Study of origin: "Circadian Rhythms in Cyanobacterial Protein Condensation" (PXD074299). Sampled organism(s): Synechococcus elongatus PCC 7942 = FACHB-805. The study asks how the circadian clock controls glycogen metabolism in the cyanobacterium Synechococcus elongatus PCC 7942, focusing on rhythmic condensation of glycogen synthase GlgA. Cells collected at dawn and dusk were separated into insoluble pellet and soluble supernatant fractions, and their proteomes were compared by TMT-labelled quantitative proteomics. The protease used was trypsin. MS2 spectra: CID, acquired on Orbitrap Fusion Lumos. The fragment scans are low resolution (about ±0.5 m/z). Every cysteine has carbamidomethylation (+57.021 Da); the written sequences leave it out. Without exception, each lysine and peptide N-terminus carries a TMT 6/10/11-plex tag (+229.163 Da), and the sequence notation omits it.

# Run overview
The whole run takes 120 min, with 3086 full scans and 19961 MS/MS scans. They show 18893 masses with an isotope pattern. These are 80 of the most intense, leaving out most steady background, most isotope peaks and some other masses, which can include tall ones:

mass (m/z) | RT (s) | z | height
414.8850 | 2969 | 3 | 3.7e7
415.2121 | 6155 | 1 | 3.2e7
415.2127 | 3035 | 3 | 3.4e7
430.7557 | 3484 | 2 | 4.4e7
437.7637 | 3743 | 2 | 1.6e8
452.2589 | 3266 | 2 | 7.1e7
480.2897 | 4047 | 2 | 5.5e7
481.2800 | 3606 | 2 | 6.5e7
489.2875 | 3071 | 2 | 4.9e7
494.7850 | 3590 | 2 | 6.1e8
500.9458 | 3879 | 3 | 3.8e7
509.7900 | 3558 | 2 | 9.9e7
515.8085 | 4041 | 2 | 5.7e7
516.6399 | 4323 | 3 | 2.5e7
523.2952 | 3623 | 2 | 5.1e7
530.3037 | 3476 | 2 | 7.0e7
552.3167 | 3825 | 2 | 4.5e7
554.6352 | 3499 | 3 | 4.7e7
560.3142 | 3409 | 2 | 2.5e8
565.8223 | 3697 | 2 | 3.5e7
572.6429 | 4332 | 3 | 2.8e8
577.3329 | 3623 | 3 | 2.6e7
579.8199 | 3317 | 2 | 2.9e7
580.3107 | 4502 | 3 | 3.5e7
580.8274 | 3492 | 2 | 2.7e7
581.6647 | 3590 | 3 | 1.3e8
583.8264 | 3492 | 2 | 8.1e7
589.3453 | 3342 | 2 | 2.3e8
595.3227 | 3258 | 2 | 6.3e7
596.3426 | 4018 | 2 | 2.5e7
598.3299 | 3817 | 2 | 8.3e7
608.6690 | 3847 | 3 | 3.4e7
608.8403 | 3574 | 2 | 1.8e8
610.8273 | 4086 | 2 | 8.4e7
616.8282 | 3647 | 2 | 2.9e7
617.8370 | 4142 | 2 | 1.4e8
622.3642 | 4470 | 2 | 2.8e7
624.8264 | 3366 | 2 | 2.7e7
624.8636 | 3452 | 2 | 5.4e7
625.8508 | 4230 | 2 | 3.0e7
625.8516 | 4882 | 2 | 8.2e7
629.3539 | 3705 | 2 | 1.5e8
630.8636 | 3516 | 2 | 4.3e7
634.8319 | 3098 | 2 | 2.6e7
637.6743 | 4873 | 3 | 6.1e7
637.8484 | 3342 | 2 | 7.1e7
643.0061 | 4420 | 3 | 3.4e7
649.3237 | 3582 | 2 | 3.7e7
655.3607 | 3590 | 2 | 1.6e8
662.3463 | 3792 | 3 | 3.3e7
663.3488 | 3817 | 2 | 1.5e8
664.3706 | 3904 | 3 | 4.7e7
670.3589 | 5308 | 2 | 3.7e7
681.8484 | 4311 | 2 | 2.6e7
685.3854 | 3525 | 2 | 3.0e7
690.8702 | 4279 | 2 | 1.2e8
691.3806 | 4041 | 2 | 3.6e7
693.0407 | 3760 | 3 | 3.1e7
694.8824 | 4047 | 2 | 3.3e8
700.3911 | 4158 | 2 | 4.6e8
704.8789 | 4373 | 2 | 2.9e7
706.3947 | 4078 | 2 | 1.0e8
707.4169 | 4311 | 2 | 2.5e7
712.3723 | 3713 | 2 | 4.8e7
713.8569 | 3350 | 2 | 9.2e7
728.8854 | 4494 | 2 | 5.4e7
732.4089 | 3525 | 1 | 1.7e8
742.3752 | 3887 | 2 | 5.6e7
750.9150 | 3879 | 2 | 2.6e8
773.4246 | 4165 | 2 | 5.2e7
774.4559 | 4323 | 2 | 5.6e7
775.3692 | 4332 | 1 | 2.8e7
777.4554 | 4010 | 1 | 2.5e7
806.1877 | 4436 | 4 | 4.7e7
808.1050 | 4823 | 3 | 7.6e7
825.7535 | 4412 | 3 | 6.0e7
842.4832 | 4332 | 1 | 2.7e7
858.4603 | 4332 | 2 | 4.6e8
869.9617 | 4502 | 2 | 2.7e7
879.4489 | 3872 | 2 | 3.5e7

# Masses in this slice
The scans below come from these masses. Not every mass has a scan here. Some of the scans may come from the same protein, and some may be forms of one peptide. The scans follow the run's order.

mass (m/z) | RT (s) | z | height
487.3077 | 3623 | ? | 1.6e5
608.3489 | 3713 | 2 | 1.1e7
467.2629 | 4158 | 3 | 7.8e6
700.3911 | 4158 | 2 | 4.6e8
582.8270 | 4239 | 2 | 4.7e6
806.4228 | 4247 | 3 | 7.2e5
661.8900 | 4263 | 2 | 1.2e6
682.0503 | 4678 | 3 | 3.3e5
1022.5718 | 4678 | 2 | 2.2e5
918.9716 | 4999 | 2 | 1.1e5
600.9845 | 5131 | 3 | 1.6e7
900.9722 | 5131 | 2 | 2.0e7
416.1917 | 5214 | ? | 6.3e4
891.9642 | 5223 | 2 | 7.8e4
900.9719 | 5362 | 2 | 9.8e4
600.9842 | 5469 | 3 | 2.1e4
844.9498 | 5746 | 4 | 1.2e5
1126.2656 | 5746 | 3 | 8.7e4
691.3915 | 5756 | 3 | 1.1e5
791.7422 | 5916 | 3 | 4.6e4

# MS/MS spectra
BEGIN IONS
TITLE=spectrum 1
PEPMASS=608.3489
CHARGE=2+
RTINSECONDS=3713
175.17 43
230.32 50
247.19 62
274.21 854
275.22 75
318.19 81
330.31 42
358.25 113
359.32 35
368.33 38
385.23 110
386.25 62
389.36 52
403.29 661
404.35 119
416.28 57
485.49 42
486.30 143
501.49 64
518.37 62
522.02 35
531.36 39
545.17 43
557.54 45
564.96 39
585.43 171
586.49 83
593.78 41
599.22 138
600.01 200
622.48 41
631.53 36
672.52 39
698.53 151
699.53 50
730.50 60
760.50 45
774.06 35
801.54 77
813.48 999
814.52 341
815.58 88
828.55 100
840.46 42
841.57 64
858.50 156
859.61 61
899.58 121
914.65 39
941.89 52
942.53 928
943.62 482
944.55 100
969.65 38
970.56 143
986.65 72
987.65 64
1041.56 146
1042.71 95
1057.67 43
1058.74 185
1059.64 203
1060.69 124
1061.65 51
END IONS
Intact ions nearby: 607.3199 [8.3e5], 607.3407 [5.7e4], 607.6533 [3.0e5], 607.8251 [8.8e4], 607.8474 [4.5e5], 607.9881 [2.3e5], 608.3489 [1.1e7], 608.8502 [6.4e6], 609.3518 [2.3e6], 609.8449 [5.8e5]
Matched peaks: 175.17 y1, 274.21 y2, 403.29 y3, 518.37 y4, 730.50 y6, 858.50 y7, 358.25 b1, 486.30 b2, 585.43 b3, 698.53 b4, 813.48 b5, 942.53 b6, 1041.56 b7, 385.23 y3-H2O, 840.46 y7-H2O, 330.31 a1, 599.22 precursor-H2O++, 359.32 b1 isotope, 404.35 y3 isotope, 586.49 b3 isotope, 699.53 b4 isotope, 814.52 b5 isotope, 859.61 y7 isotope, 943.62 b6 isotope, 1042.71 b7 isotope
Ranked matches:
  QQVLDEVR	99%
Source protein: Ribulose bisphosphate carboxylase small subunit (cbbS, Q31NB2)

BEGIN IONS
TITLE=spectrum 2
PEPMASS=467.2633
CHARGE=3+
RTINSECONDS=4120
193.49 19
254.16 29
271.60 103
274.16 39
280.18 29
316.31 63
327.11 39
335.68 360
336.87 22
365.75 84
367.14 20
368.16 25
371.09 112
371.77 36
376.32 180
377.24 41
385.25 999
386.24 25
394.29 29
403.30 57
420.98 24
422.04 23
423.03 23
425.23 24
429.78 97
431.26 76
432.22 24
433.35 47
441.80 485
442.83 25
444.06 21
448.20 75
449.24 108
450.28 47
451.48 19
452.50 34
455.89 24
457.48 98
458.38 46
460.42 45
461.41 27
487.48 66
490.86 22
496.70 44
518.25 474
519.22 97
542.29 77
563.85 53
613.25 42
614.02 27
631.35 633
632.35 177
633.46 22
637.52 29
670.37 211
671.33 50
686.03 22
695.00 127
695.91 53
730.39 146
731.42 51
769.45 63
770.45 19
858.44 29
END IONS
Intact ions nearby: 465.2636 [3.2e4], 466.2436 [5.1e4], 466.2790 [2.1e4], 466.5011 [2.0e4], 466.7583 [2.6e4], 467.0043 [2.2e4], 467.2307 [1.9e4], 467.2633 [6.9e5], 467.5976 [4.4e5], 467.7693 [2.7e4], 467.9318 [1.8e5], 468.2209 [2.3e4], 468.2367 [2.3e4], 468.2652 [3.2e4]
Against scan 1, this peptide measures about 184.08 Da heavier. The peaks in common include that scan's y2, y3, y4, y6 and y7. Moved by the same mass: scan 1's b2 to 670.37 (b4 here), b3 to 769.45 (b5 here).
Matched peaks: 274.16 y2, 403.30 y3, 518.25 y4, 631.35 y5, 316.31 y5++, 730.39 y6, 365.75 y6++, 858.44 y7, 429.78 y7++, 271.60 b3++, 670.37 b4, 335.68 b4++, 769.45 b5, 385.25 b5++, 441.80 b6++, 563.85 b8++, 376.32 b5-H2O++, 519.22 y4 isotope, 632.35 y5 isotope, 671.33 b4 isotope, 731.42 y6 isotope, 770.45 b5 isotope
Ranked matches:
  SPQQVLDEVR	99%
Source protein: Ribulose bisphosphate carboxylase small subunit (cbbS, Q31NB2)

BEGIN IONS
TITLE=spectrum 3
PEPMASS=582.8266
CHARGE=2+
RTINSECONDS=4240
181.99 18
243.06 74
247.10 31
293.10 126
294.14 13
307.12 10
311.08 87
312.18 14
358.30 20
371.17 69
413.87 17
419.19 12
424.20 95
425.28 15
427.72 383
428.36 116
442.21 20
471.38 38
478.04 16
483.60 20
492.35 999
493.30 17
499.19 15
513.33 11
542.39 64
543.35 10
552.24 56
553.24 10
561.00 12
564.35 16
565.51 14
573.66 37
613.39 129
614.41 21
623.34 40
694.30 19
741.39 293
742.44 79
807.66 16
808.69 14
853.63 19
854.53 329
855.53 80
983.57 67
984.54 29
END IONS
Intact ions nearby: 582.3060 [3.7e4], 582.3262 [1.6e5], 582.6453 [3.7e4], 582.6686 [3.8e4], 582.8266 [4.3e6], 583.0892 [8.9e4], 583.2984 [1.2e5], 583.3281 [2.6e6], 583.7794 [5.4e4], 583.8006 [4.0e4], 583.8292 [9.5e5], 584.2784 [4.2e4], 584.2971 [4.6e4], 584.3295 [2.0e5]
Matched peaks: 311.08 y2, 424.20 y3, 552.24 y4, 623.34 y5, 358.30 b1, 471.38 b2, 542.39 b3, 613.39 b4, 741.39 b5, 854.53 b6, 983.57 b7, 293.10 y2-H2O, 425.28 y3 isotope, 543.35 b3 isotope, 553.24 y4 isotope, 614.41 b4 isotope, 742.44 b5 isotope, 855.53 b6 isotope, 984.54 b7 isotope
Ranked matches:
  QIAAQIEY	99%
Source protein: Ribulose bisphosphate carboxylase small subunit (cbbS, Q31NB2)

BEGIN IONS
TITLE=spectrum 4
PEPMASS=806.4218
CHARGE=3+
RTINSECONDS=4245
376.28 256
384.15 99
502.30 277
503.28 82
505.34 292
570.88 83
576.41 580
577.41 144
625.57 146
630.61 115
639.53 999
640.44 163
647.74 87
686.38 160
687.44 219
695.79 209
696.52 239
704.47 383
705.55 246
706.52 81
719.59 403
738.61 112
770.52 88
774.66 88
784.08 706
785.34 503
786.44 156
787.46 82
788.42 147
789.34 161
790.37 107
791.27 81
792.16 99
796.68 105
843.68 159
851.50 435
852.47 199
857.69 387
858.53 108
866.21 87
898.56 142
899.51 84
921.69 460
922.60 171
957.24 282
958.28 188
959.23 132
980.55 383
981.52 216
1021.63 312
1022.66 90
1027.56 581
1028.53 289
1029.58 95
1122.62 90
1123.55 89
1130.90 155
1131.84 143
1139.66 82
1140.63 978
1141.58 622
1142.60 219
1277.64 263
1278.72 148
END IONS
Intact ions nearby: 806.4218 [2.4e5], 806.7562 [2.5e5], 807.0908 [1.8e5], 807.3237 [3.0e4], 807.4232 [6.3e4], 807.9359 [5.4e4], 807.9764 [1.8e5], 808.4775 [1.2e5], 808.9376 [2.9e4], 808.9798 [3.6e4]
Matched peaks: 376.28 y1, 505.34 y2, 576.41 y3, 704.47 y4, 851.50 y5, 980.55 y6, 695.79 y9++, 502.30 b3, 686.38 b5, 785.34 b6, 898.56 b7, 1027.56 b8, 719.59 b11++, 784.08 b12++, 857.69 b13++, 921.69 b14++, 957.24 b15++, 1021.63 b16++, 570.88 b9++ or y7++, 639.53 b10++ or y8++, 1122.62 b9-H2O or y7-H2O, 1140.63 y7 or b9, 1277.64 y8 or b10, 503.28 b3 isotope, 577.41 y3 isotope, 786.44 b6 isotope, 852.47 y5 isotope, 899.51 b7 isotope, 981.52 y6 isotope, 1028.53 b8 isotope
Ranked matches:
  SGQPSVLELHCEFQAEK	99%
Source protein: UPF0367 protein Synpcc7942_1638 (Synpcc7942_1638, Q31MQ1) (or a close relative)

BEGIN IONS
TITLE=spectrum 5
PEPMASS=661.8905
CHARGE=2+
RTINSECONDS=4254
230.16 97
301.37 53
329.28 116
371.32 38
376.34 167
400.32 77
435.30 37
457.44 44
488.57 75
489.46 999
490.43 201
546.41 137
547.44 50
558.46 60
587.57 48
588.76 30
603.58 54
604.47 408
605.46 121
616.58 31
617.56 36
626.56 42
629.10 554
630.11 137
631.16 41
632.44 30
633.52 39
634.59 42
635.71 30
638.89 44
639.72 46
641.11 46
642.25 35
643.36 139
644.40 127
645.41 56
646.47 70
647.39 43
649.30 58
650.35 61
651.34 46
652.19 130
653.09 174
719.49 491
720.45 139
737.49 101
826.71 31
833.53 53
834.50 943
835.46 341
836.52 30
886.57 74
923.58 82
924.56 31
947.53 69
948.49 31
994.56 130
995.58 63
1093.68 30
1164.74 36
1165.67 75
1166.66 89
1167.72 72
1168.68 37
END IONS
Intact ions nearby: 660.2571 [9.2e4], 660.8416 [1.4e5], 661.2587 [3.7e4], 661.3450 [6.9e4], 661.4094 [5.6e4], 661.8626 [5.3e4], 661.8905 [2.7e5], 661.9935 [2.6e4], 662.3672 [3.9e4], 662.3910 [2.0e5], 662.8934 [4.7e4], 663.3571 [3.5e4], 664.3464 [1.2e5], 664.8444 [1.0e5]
Matched peaks: 376.34 y1, 489.46 y2, 719.49 y4, 923.58 y6, 994.56 y7, 329.28 b1, 400.32 b2, 457.44 b3, 834.50 b6, 947.53 b7, 301.37 a1, 604.47 y3 or b4, 653.09 precursor-H2O++, 490.43 y2 isotope, 720.45 y4 isotope, 835.46 b6 isotope, 924.56 y6 isotope, 948.49 b7 isotope, 995.58 y7 isotope
Ranked matches:
  VAGFDN[Deamidated]IK	85%
  none of these	15%
Source protein: Ribulose bisphosphate carboxylase small subunit (cbbS, Q31NB2)

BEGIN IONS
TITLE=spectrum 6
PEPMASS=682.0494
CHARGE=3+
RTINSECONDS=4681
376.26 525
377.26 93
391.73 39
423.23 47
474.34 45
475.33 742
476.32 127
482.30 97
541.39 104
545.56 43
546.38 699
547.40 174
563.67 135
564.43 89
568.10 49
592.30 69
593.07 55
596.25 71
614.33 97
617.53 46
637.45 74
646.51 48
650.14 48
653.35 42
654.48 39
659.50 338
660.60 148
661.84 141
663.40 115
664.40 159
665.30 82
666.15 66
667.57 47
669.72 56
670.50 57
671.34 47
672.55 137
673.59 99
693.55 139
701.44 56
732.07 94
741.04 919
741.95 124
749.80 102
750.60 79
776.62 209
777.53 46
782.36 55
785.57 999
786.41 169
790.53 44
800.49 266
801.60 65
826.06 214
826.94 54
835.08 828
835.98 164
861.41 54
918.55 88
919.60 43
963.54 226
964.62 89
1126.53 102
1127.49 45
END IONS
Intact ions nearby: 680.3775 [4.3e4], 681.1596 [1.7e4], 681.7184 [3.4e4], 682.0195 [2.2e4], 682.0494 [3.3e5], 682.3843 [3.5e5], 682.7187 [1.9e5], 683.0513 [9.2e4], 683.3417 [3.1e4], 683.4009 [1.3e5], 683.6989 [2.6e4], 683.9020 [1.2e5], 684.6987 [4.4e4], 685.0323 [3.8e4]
Matched peaks: 376.26 y1, 475.33 y2, 546.38 y3, 659.50 y4, 861.41 y6, 918.55 y7, 541.39 y8++, 672.55 y10++, 614.33 b4, 701.44 b5, 800.49 b6, 963.54 b7, 482.30 b7++, 1126.53 b8, 563.67 b8++, 592.30 b9++, 693.55 b11++, 749.80 b12++, 785.57 b13++, 835.08 b14++, 663.40 y10-H2O++, 741.04 b12-H2O++, 776.62 b13-H2O++, 826.06 b14-H2O++, 377.26 y1 isotope, 476.32 y2 isotope, 547.40 y3 isotope, 660.60 y4 isotope, 801.60 b6 isotope, 919.60 y7 isotope, 964.62 b7 isotope, 1127.49 b8 isotope
Ranked matches:
  AEALSVYYGN[Deamidated]SLAVK	98%
Source protein: Phosphate import ATP-binding protein PstB (pstB, Q31KE8)

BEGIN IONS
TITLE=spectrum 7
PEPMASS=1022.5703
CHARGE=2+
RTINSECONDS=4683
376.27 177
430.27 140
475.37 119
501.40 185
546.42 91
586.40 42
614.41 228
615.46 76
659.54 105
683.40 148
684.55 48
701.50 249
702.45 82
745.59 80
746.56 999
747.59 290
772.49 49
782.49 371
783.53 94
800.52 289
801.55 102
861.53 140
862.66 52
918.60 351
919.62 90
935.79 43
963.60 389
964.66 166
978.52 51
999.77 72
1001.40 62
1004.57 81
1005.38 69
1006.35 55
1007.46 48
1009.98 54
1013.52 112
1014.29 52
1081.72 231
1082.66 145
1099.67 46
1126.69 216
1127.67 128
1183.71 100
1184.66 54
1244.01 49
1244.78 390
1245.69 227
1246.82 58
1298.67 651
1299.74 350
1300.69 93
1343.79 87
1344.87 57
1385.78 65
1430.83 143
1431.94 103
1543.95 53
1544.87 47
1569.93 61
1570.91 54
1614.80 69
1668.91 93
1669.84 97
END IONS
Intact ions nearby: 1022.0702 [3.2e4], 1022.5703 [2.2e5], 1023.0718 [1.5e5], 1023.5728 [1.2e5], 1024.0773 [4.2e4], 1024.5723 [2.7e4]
The same neutral mass as scan 6, at another charge and at about the same time. The peaks in common include scan 6's b7, b8, y1, y2, y3, y4, y6 and y7.
Matched peaks: 376.27 y1, 475.37 y2, 546.42 y3, 659.54 y4, 746.56 y5, 861.53 y6, 918.60 y7, 1081.72 y8, 1244.78 y9, 1343.79 y10, 1430.83 y11, 1543.95 y12, 1614.80 y13, 430.27 b2, 501.40 b3, 614.41 b4, 701.50 b5, 800.52 b6, 963.60 b7, 1126.69 b8, 1183.71 b9, 1298.67 b10, 1385.78 b11, 1569.93 b13, 1668.91 b14, 683.40 b5-H2O, 782.49 b6-H2O, 586.40 a4, 1013.52 precursor-H2O++, 615.46 b4 isotope, 684.55 b5-H2O isotope, 702.45 b5 isotope, 747.59 y5 isotope, 783.53 b6-H2O isotope, 801.55 b6 isotope, 862.66 y6 isotope, 919.62 y7 isotope, 964.66 b7 isotope, 1082.66 y8 isotope, 1127.67 b8 isotope, 1184.66 b9 isotope, 1245.69 y9 isotope, 1299.74 b10 isotope, 1344.87 y10 isotope, 1431.94 y11 isotope, 1544.87 y12 isotope, 1570.91 b13 isotope, 1669.84 b14 isotope
Ranked matches:
  AEALSVYYGN[Deamidated]SLAVK	99%
Source protein: Phosphate import ATP-binding protein PstB (pstB, Q31KE8)

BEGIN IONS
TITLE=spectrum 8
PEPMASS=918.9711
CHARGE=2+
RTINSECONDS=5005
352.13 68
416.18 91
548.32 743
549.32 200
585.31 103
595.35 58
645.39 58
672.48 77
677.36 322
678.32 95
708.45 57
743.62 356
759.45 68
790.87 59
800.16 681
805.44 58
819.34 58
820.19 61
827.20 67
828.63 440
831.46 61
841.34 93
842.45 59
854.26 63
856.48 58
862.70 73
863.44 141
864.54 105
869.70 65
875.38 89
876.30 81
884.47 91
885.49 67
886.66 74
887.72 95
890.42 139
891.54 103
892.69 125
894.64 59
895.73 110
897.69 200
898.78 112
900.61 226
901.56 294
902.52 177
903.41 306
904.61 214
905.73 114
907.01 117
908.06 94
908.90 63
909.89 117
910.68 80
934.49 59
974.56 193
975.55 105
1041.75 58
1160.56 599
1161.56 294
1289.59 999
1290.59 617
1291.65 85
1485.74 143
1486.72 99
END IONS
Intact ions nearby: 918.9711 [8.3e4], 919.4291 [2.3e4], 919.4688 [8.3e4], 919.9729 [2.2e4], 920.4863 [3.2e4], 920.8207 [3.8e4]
Matched peaks: 352.13 y3, 548.32 y5, 677.36 y6, 863.44 y7, 934.49 y8, 585.31 b3, 672.48 b4, 759.45 b5, 903.41 b7, 974.56 b8, 1160.56 b9, 1289.59 b10, 1485.74 b12, 909.89 precursor-H2O++, 549.32 y5 isotope, 678.32 y6 isotope, 904.61 b7 isotope, 975.55 b8 isotope, 1161.56 b9 isotope, 1290.59 b10 isotope, 1486.72 b12 isotope
Ranked matches:
  QNISSGSAWEPVLGY	99%
Source protein: Uncharacterized protein (Synpcc7942_2408, Q31KI1)

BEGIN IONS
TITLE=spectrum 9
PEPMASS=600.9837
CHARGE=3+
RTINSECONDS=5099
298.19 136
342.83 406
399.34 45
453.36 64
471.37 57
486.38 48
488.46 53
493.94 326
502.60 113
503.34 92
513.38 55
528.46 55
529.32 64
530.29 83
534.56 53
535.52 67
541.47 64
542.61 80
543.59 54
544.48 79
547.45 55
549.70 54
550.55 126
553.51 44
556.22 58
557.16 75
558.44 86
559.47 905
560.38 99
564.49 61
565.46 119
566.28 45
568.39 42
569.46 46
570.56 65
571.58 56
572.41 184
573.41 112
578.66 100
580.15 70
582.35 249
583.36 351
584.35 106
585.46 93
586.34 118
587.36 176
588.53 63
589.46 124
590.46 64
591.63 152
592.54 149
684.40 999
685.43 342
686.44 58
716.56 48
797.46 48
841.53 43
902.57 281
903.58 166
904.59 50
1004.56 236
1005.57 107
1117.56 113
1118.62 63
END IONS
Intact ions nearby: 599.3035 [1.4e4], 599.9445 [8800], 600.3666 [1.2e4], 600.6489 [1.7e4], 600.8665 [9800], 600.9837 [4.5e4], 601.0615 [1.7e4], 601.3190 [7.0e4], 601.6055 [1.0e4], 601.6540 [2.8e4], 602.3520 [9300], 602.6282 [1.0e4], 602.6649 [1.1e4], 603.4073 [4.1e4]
Matched peaks: 587.36 y5, 684.40 y6, 342.83 y6++, 797.46 y7, 399.34 y7++, 841.53 b5, 1004.56 b6, 502.60 b6++, 1117.56 b7, 559.47 b7++, 493.94 b6-H2O++, 550.55 b7-H2O++, 588.53 y5 isotope, 685.43 y6 isotope, 1005.57 b6 isotope, 1118.62 b7 isotope
Ranked matches:
  FETFSYLPPLSDR	90%
Source protein: Ribulose bisphosphate carboxylase small subunit (cbbS, Q31NB2)

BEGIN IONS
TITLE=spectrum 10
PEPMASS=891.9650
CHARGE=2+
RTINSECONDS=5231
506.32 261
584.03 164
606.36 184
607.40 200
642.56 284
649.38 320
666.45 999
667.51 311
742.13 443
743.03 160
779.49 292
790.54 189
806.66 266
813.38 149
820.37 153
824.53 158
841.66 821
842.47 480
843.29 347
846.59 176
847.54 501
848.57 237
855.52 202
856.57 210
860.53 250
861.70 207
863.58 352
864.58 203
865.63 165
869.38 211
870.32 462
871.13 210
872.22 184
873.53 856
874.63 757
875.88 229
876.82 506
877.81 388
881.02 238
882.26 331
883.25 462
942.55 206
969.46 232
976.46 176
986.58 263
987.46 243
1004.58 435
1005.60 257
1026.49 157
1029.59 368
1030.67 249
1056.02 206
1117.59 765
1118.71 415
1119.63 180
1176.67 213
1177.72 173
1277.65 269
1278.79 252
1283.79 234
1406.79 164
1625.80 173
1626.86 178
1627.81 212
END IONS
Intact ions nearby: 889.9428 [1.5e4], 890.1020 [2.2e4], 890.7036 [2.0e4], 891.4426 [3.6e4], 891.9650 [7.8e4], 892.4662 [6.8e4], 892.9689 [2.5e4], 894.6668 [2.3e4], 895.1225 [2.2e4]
Matched peaks: 666.45 y6, 779.49 y7, 942.55 y8, 1029.59 y9, 1176.67 y10, 1277.65 y11, 1406.79 y12, 506.32 b2, 607.40 b3, 841.66 b5, 1004.58 b6, 1117.59 b7, 649.38 y6-NH3, 986.58 b6-H2O, 813.38 a5, 883.25 precursor-H2O++, 667.51 y6 isotope, 842.47 b5 isotope, 1005.60 b6 isotope, 1030.67 y9 isotope, 1118.71 b7 isotope, 1177.72 y10 isotope, 1278.79 y11 isotope
Ranked matches:
  FETFSYLPPLSD[Dehydrated]R	50%
  FETFSYLPPLS[Dehydrated]DR	30%
  none of these	20%
The peaks do not settle the modification site.
Source protein: Ribulose bisphosphate carboxylase small subunit (cbbS, Q31NB2), if the peptide is right

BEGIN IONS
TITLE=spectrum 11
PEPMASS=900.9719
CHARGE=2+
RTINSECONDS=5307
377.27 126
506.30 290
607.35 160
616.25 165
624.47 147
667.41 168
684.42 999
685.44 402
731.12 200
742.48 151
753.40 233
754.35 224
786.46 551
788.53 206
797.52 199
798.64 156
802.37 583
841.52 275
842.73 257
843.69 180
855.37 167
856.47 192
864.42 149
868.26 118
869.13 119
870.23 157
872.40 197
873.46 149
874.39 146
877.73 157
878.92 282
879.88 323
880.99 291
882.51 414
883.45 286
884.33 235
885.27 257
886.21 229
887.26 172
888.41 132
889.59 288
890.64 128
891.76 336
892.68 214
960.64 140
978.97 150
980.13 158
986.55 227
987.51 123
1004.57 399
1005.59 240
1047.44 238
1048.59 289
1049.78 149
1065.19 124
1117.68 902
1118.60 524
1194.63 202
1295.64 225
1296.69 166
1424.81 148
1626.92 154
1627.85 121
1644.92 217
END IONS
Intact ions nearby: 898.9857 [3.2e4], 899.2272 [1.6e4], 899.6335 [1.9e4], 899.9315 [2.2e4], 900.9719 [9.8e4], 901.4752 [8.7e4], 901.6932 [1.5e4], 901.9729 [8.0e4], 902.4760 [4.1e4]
Same neutral mass as scan 9, in a different charge state, but 3 min later. The peaks in common include scan 9's b5, b6, b7, y6 and y7.
Matched peaks: 684.42 y6, 797.52 y7, 960.64 y8, 1194.63 y10, 1295.64 y11, 506.30 b2, 607.35 b3, 841.52 b5, 1004.57 b6, 1117.68 b7, 1626.92 b12, 667.41 y6-NH3, 986.55 b6-H2O, 377.27 y3 or b1, 1424.81 b10 or y12, 891.76 precursor-H2O++, 685.44 y6 isotope, 987.51 b6-H2O isotope, 1005.59 b6 isotope, 1118.60 b7 isotope, 1296.69 y11 isotope, 1627.85 b12 isotope
Ranked matches:
  FETFSYLPPLSDR	99%
Source protein: Ribulose bisphosphate carboxylase small subunit (cbbS, Q31NB2)

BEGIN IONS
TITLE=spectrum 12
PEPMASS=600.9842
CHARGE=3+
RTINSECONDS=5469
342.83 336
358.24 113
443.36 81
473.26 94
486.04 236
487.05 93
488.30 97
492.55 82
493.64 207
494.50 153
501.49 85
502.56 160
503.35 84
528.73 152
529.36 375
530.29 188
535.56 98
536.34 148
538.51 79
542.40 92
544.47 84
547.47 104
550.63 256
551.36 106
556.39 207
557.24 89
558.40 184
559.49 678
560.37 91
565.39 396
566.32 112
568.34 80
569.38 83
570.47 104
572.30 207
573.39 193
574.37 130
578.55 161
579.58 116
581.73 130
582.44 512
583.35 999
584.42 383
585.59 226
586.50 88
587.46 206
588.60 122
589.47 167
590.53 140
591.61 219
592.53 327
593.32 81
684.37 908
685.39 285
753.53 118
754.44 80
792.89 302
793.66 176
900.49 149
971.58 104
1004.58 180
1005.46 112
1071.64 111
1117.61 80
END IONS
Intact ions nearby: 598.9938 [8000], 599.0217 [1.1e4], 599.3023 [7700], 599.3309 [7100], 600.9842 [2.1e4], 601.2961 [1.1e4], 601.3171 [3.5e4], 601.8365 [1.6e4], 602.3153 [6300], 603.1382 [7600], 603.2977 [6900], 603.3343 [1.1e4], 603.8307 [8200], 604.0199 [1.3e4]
The same precursor as scan 9, but 6 min later. Recurring here: scan 9's b6, b7, b7++, y5, y6 and y6++.
Matched peaks: 587.46 y5, 684.37 y6, 342.83 y6++, 1004.58 b6, 1117.61 b7, 559.49 b7++, 473.26 y4-NH3, 569.38 y5-H2O, 488.30 b2-H2O, 685.39 y6 isotope, 1005.46 b6 isotope
Ranked matches:
  FETFSYLPPLSDR	90%
Source protein: Ribulose bisphosphate carboxylase small subunit (cbbS, Q31NB2)

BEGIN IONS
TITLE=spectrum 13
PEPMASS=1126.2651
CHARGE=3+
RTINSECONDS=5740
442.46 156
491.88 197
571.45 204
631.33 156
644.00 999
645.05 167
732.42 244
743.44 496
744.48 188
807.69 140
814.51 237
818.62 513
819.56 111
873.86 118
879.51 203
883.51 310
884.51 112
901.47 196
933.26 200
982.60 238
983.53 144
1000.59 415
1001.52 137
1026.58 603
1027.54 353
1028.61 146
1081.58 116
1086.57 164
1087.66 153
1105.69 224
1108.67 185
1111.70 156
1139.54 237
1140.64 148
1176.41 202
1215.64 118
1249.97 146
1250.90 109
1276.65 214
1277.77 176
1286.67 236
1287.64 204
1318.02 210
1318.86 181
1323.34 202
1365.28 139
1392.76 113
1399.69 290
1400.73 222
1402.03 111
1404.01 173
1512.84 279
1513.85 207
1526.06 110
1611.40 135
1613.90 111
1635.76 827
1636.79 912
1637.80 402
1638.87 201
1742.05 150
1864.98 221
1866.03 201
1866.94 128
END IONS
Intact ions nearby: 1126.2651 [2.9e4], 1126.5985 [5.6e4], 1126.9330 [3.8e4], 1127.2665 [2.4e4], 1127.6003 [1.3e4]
Matched peaks: 631.33 y7, 732.42 y8, 879.51 y9, 1026.58 y10, 1139.54 y11, 1276.65 y12, 1635.76 y15, 818.62 y15++, 1864.98 y17, 933.26 y17++, 1081.58 y20++, 1318.02 y25++, 1404.01 y27++, 571.45 b3, 743.44 b5, 814.51 b6, 901.47 b7, 1000.59 b8, 1215.64 b10, 1286.67 b11, 644.00 b11++, 1399.69 b12, 1512.84 b13, 1613.90 b14, 1742.05 b15, 1176.41 b20++, 1249.97 b21++, 1323.34 b22++, 883.51 b7-H2O, 982.60 b8-H2O, 744.48 b5 isotope, 884.51 b7-H2O isotope, 983.53 b8-H2O isotope, 1001.52 b8 isotope, 1027.54 y10 isotope, 1140.64 y11 isotope, 1277.77 y12 isotope, 1287.64 b11 isotope, 1400.73 b12 isotope, 1513.85 b13 isotope, 1636.79 y15 isotope, 1866.03 y17 isotope
Ranked matches:
  VLEGDASVSQALITQPFDHIFFTGGTAIGR	99%
Source protein: Aldehyde dehydrogenase (Synpcc7942_0489, Q31QZ8)

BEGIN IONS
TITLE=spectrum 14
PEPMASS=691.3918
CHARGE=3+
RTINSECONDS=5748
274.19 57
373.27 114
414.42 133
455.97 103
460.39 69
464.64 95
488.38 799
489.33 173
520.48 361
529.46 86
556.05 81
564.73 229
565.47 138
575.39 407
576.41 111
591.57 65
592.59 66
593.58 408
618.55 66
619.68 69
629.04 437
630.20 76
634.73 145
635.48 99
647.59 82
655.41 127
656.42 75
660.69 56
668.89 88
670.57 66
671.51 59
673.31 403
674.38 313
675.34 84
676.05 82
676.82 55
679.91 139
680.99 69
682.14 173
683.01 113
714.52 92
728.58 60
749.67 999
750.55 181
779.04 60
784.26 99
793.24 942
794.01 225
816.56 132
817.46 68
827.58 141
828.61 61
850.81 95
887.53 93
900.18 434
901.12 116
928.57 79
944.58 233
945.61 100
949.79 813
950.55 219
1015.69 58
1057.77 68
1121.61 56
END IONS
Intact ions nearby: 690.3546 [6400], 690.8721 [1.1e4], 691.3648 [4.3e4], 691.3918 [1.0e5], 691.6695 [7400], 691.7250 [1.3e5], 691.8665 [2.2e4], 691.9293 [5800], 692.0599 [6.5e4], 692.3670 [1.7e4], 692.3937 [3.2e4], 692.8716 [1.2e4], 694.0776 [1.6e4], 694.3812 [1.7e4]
Matched peaks: 274.19 y2, 373.27 y3, 488.38 y4, 575.39 y5, 816.56 y7, 887.53 y8, 944.58 y9, 1015.69 y10, 679.91 y13++, 714.52 b5, 827.58 b6, 928.57 b7, 1057.77 b8, 593.58 b10++, 629.04 b11++, 749.67 b13++, 793.24 b14++, 850.81 b15++, 900.18 b16++, 949.79 b17++, 556.05 b9-H2O++, 489.33 y4 isotope, 576.41 y5 isotope, 817.46 y7 isotope, 828.61 b6 isotope, 945.61 y9 isotope
Ranked matches:
  TIAQALTEAGAQLSDVVR	99%
Source protein: Uncharacterized protein (Synpcc7942_2408, Q31KI1)

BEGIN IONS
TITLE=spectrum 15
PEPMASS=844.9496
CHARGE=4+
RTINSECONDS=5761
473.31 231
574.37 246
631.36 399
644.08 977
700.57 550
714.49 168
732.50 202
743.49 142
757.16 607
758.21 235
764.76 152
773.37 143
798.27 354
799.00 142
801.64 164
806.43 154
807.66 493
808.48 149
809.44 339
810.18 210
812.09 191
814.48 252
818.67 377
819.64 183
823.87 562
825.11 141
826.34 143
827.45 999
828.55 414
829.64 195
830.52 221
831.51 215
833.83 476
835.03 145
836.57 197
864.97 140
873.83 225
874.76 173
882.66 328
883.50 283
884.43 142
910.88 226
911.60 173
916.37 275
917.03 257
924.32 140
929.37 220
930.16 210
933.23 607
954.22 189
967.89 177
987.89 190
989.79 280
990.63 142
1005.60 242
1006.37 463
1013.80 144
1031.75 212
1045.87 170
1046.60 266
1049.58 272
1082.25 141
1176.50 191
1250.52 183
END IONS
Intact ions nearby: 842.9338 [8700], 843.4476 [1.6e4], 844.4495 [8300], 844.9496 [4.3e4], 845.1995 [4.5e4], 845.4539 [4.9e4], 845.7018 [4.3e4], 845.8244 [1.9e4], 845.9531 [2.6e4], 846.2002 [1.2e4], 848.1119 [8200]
Same neutral mass as scan 13, in a different charge state and at about the same time. The peaks in common include scan 13's b5, b6, b20++, y7, y8, y15++ and y17++.
Matched peaks: 574.37 y6, 631.36 y7, 732.50 y8, 818.67 y15++, 882.66 y16++, 933.23 y17++, 989.79 y18++, 826.34 y23+++, 743.49 b5, 814.48 b6, 1176.50 b20++
Ranked matches:
  VLEGDASVSQALITQPFDHIFFTGGTAIGR	90%
Source protein: Aldehyde dehydrogenase (Synpcc7942_0489, Q31QZ8)

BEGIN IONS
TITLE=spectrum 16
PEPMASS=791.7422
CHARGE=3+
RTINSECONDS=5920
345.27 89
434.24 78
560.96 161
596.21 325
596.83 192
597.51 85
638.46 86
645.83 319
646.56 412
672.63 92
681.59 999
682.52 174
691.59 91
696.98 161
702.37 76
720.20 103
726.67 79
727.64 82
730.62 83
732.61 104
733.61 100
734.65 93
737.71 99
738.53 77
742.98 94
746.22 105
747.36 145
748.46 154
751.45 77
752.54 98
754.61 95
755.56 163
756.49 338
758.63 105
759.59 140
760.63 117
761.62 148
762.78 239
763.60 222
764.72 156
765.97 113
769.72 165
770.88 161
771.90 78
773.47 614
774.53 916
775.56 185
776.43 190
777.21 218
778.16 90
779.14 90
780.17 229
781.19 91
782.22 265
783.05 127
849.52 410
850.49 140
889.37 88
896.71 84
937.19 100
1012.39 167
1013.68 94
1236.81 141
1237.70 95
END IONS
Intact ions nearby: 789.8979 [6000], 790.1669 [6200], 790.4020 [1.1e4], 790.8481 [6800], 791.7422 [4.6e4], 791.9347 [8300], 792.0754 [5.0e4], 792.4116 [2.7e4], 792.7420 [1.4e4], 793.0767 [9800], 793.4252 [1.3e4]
Matched peaks: 434.24 y4, 638.46 y6, 849.52 y9, 1012.39 y10, 645.83 b9++, 681.59 b10++, 850.49 y9 isotope
Ranked matches:
  WTDLDFLAVAYGPGGFTGTR	60%
  none of these	40%
Source protein: Gcp-like domain-containing protein (Synpcc7942_1459, Q31N80), if the peptide is right

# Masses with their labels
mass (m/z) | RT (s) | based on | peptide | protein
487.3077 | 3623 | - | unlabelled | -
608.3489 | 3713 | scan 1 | QQVLDEVR | cbbS
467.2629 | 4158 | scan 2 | SPQQVLDEVR | cbbS
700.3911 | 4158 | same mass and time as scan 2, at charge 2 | SPQQVLDEVR | cbbS
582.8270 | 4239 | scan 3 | QIAAQIEY | cbbS
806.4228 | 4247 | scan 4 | SGQPSVLELHCEFQAEK | Synpcc7942_1638 (or a close relative)
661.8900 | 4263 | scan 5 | VAGFDN[Deamidated]IK | cbbS
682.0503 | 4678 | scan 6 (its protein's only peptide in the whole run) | AEALSVYYGN[Deamidated]SLAVK | pstB (rests on one peptide)
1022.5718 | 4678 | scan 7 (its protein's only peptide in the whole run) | AEALSVYYGN[Deamidated]SLAVK | pstB (rests on one peptide)
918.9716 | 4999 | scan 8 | QNISSGSAWEPVLGY | Uncharacterized protein (Q31KI1)
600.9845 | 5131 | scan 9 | FETFSYLPPLSDR | cbbS
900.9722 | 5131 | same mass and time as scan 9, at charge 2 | FETFSYLPPLSDR | cbbS
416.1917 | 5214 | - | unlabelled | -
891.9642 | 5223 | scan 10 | FETFSYLPPLSD[Dehydrated]R (only a guess) | cbbS, if the peptide is right
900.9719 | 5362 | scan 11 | FETFSYLPPLSDR | cbbS
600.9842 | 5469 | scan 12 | FETFSYLPPLSDR | cbbS
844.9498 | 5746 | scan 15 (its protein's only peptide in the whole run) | VLEGDASVSQALITQPFDHIFFTGGTAIGR | Aldehyde dehydrogenase (Q31QZ8) (rests on one peptide)
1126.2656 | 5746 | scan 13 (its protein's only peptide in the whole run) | VLEGDASVSQALITQPFDHIFFTGGTAIGR | Aldehyde dehydrogenase (Q31QZ8) (rests on one peptide)
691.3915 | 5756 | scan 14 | TIAQALTEAGAQLSDVVR | Uncharacterized protein (Q31KI1)
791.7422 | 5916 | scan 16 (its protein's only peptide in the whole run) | WTDLDFLAVAYGPGGFTGTR (uncertain) | Gcp-like domain-containing protein (Q31N80), if the peptide is right (rests on one peptide)

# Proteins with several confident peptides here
- Scans 1, 2, 3, 5, 9, 11 and 12: 5 peptides of Ribulose bisphosphate carboxylase small subunit (cbbS, Q31NB2). These scans cover residues 12-32, 67-76 and 89-96 of its 111 residues. Scan 10 may belong here too.
- Scans 8 and 14: 2 peptides of Uncharacterized protein (Synpcc7942_2408, Q31KI1). These scans cover residues 4-18 and 57-74 of its 128 residues.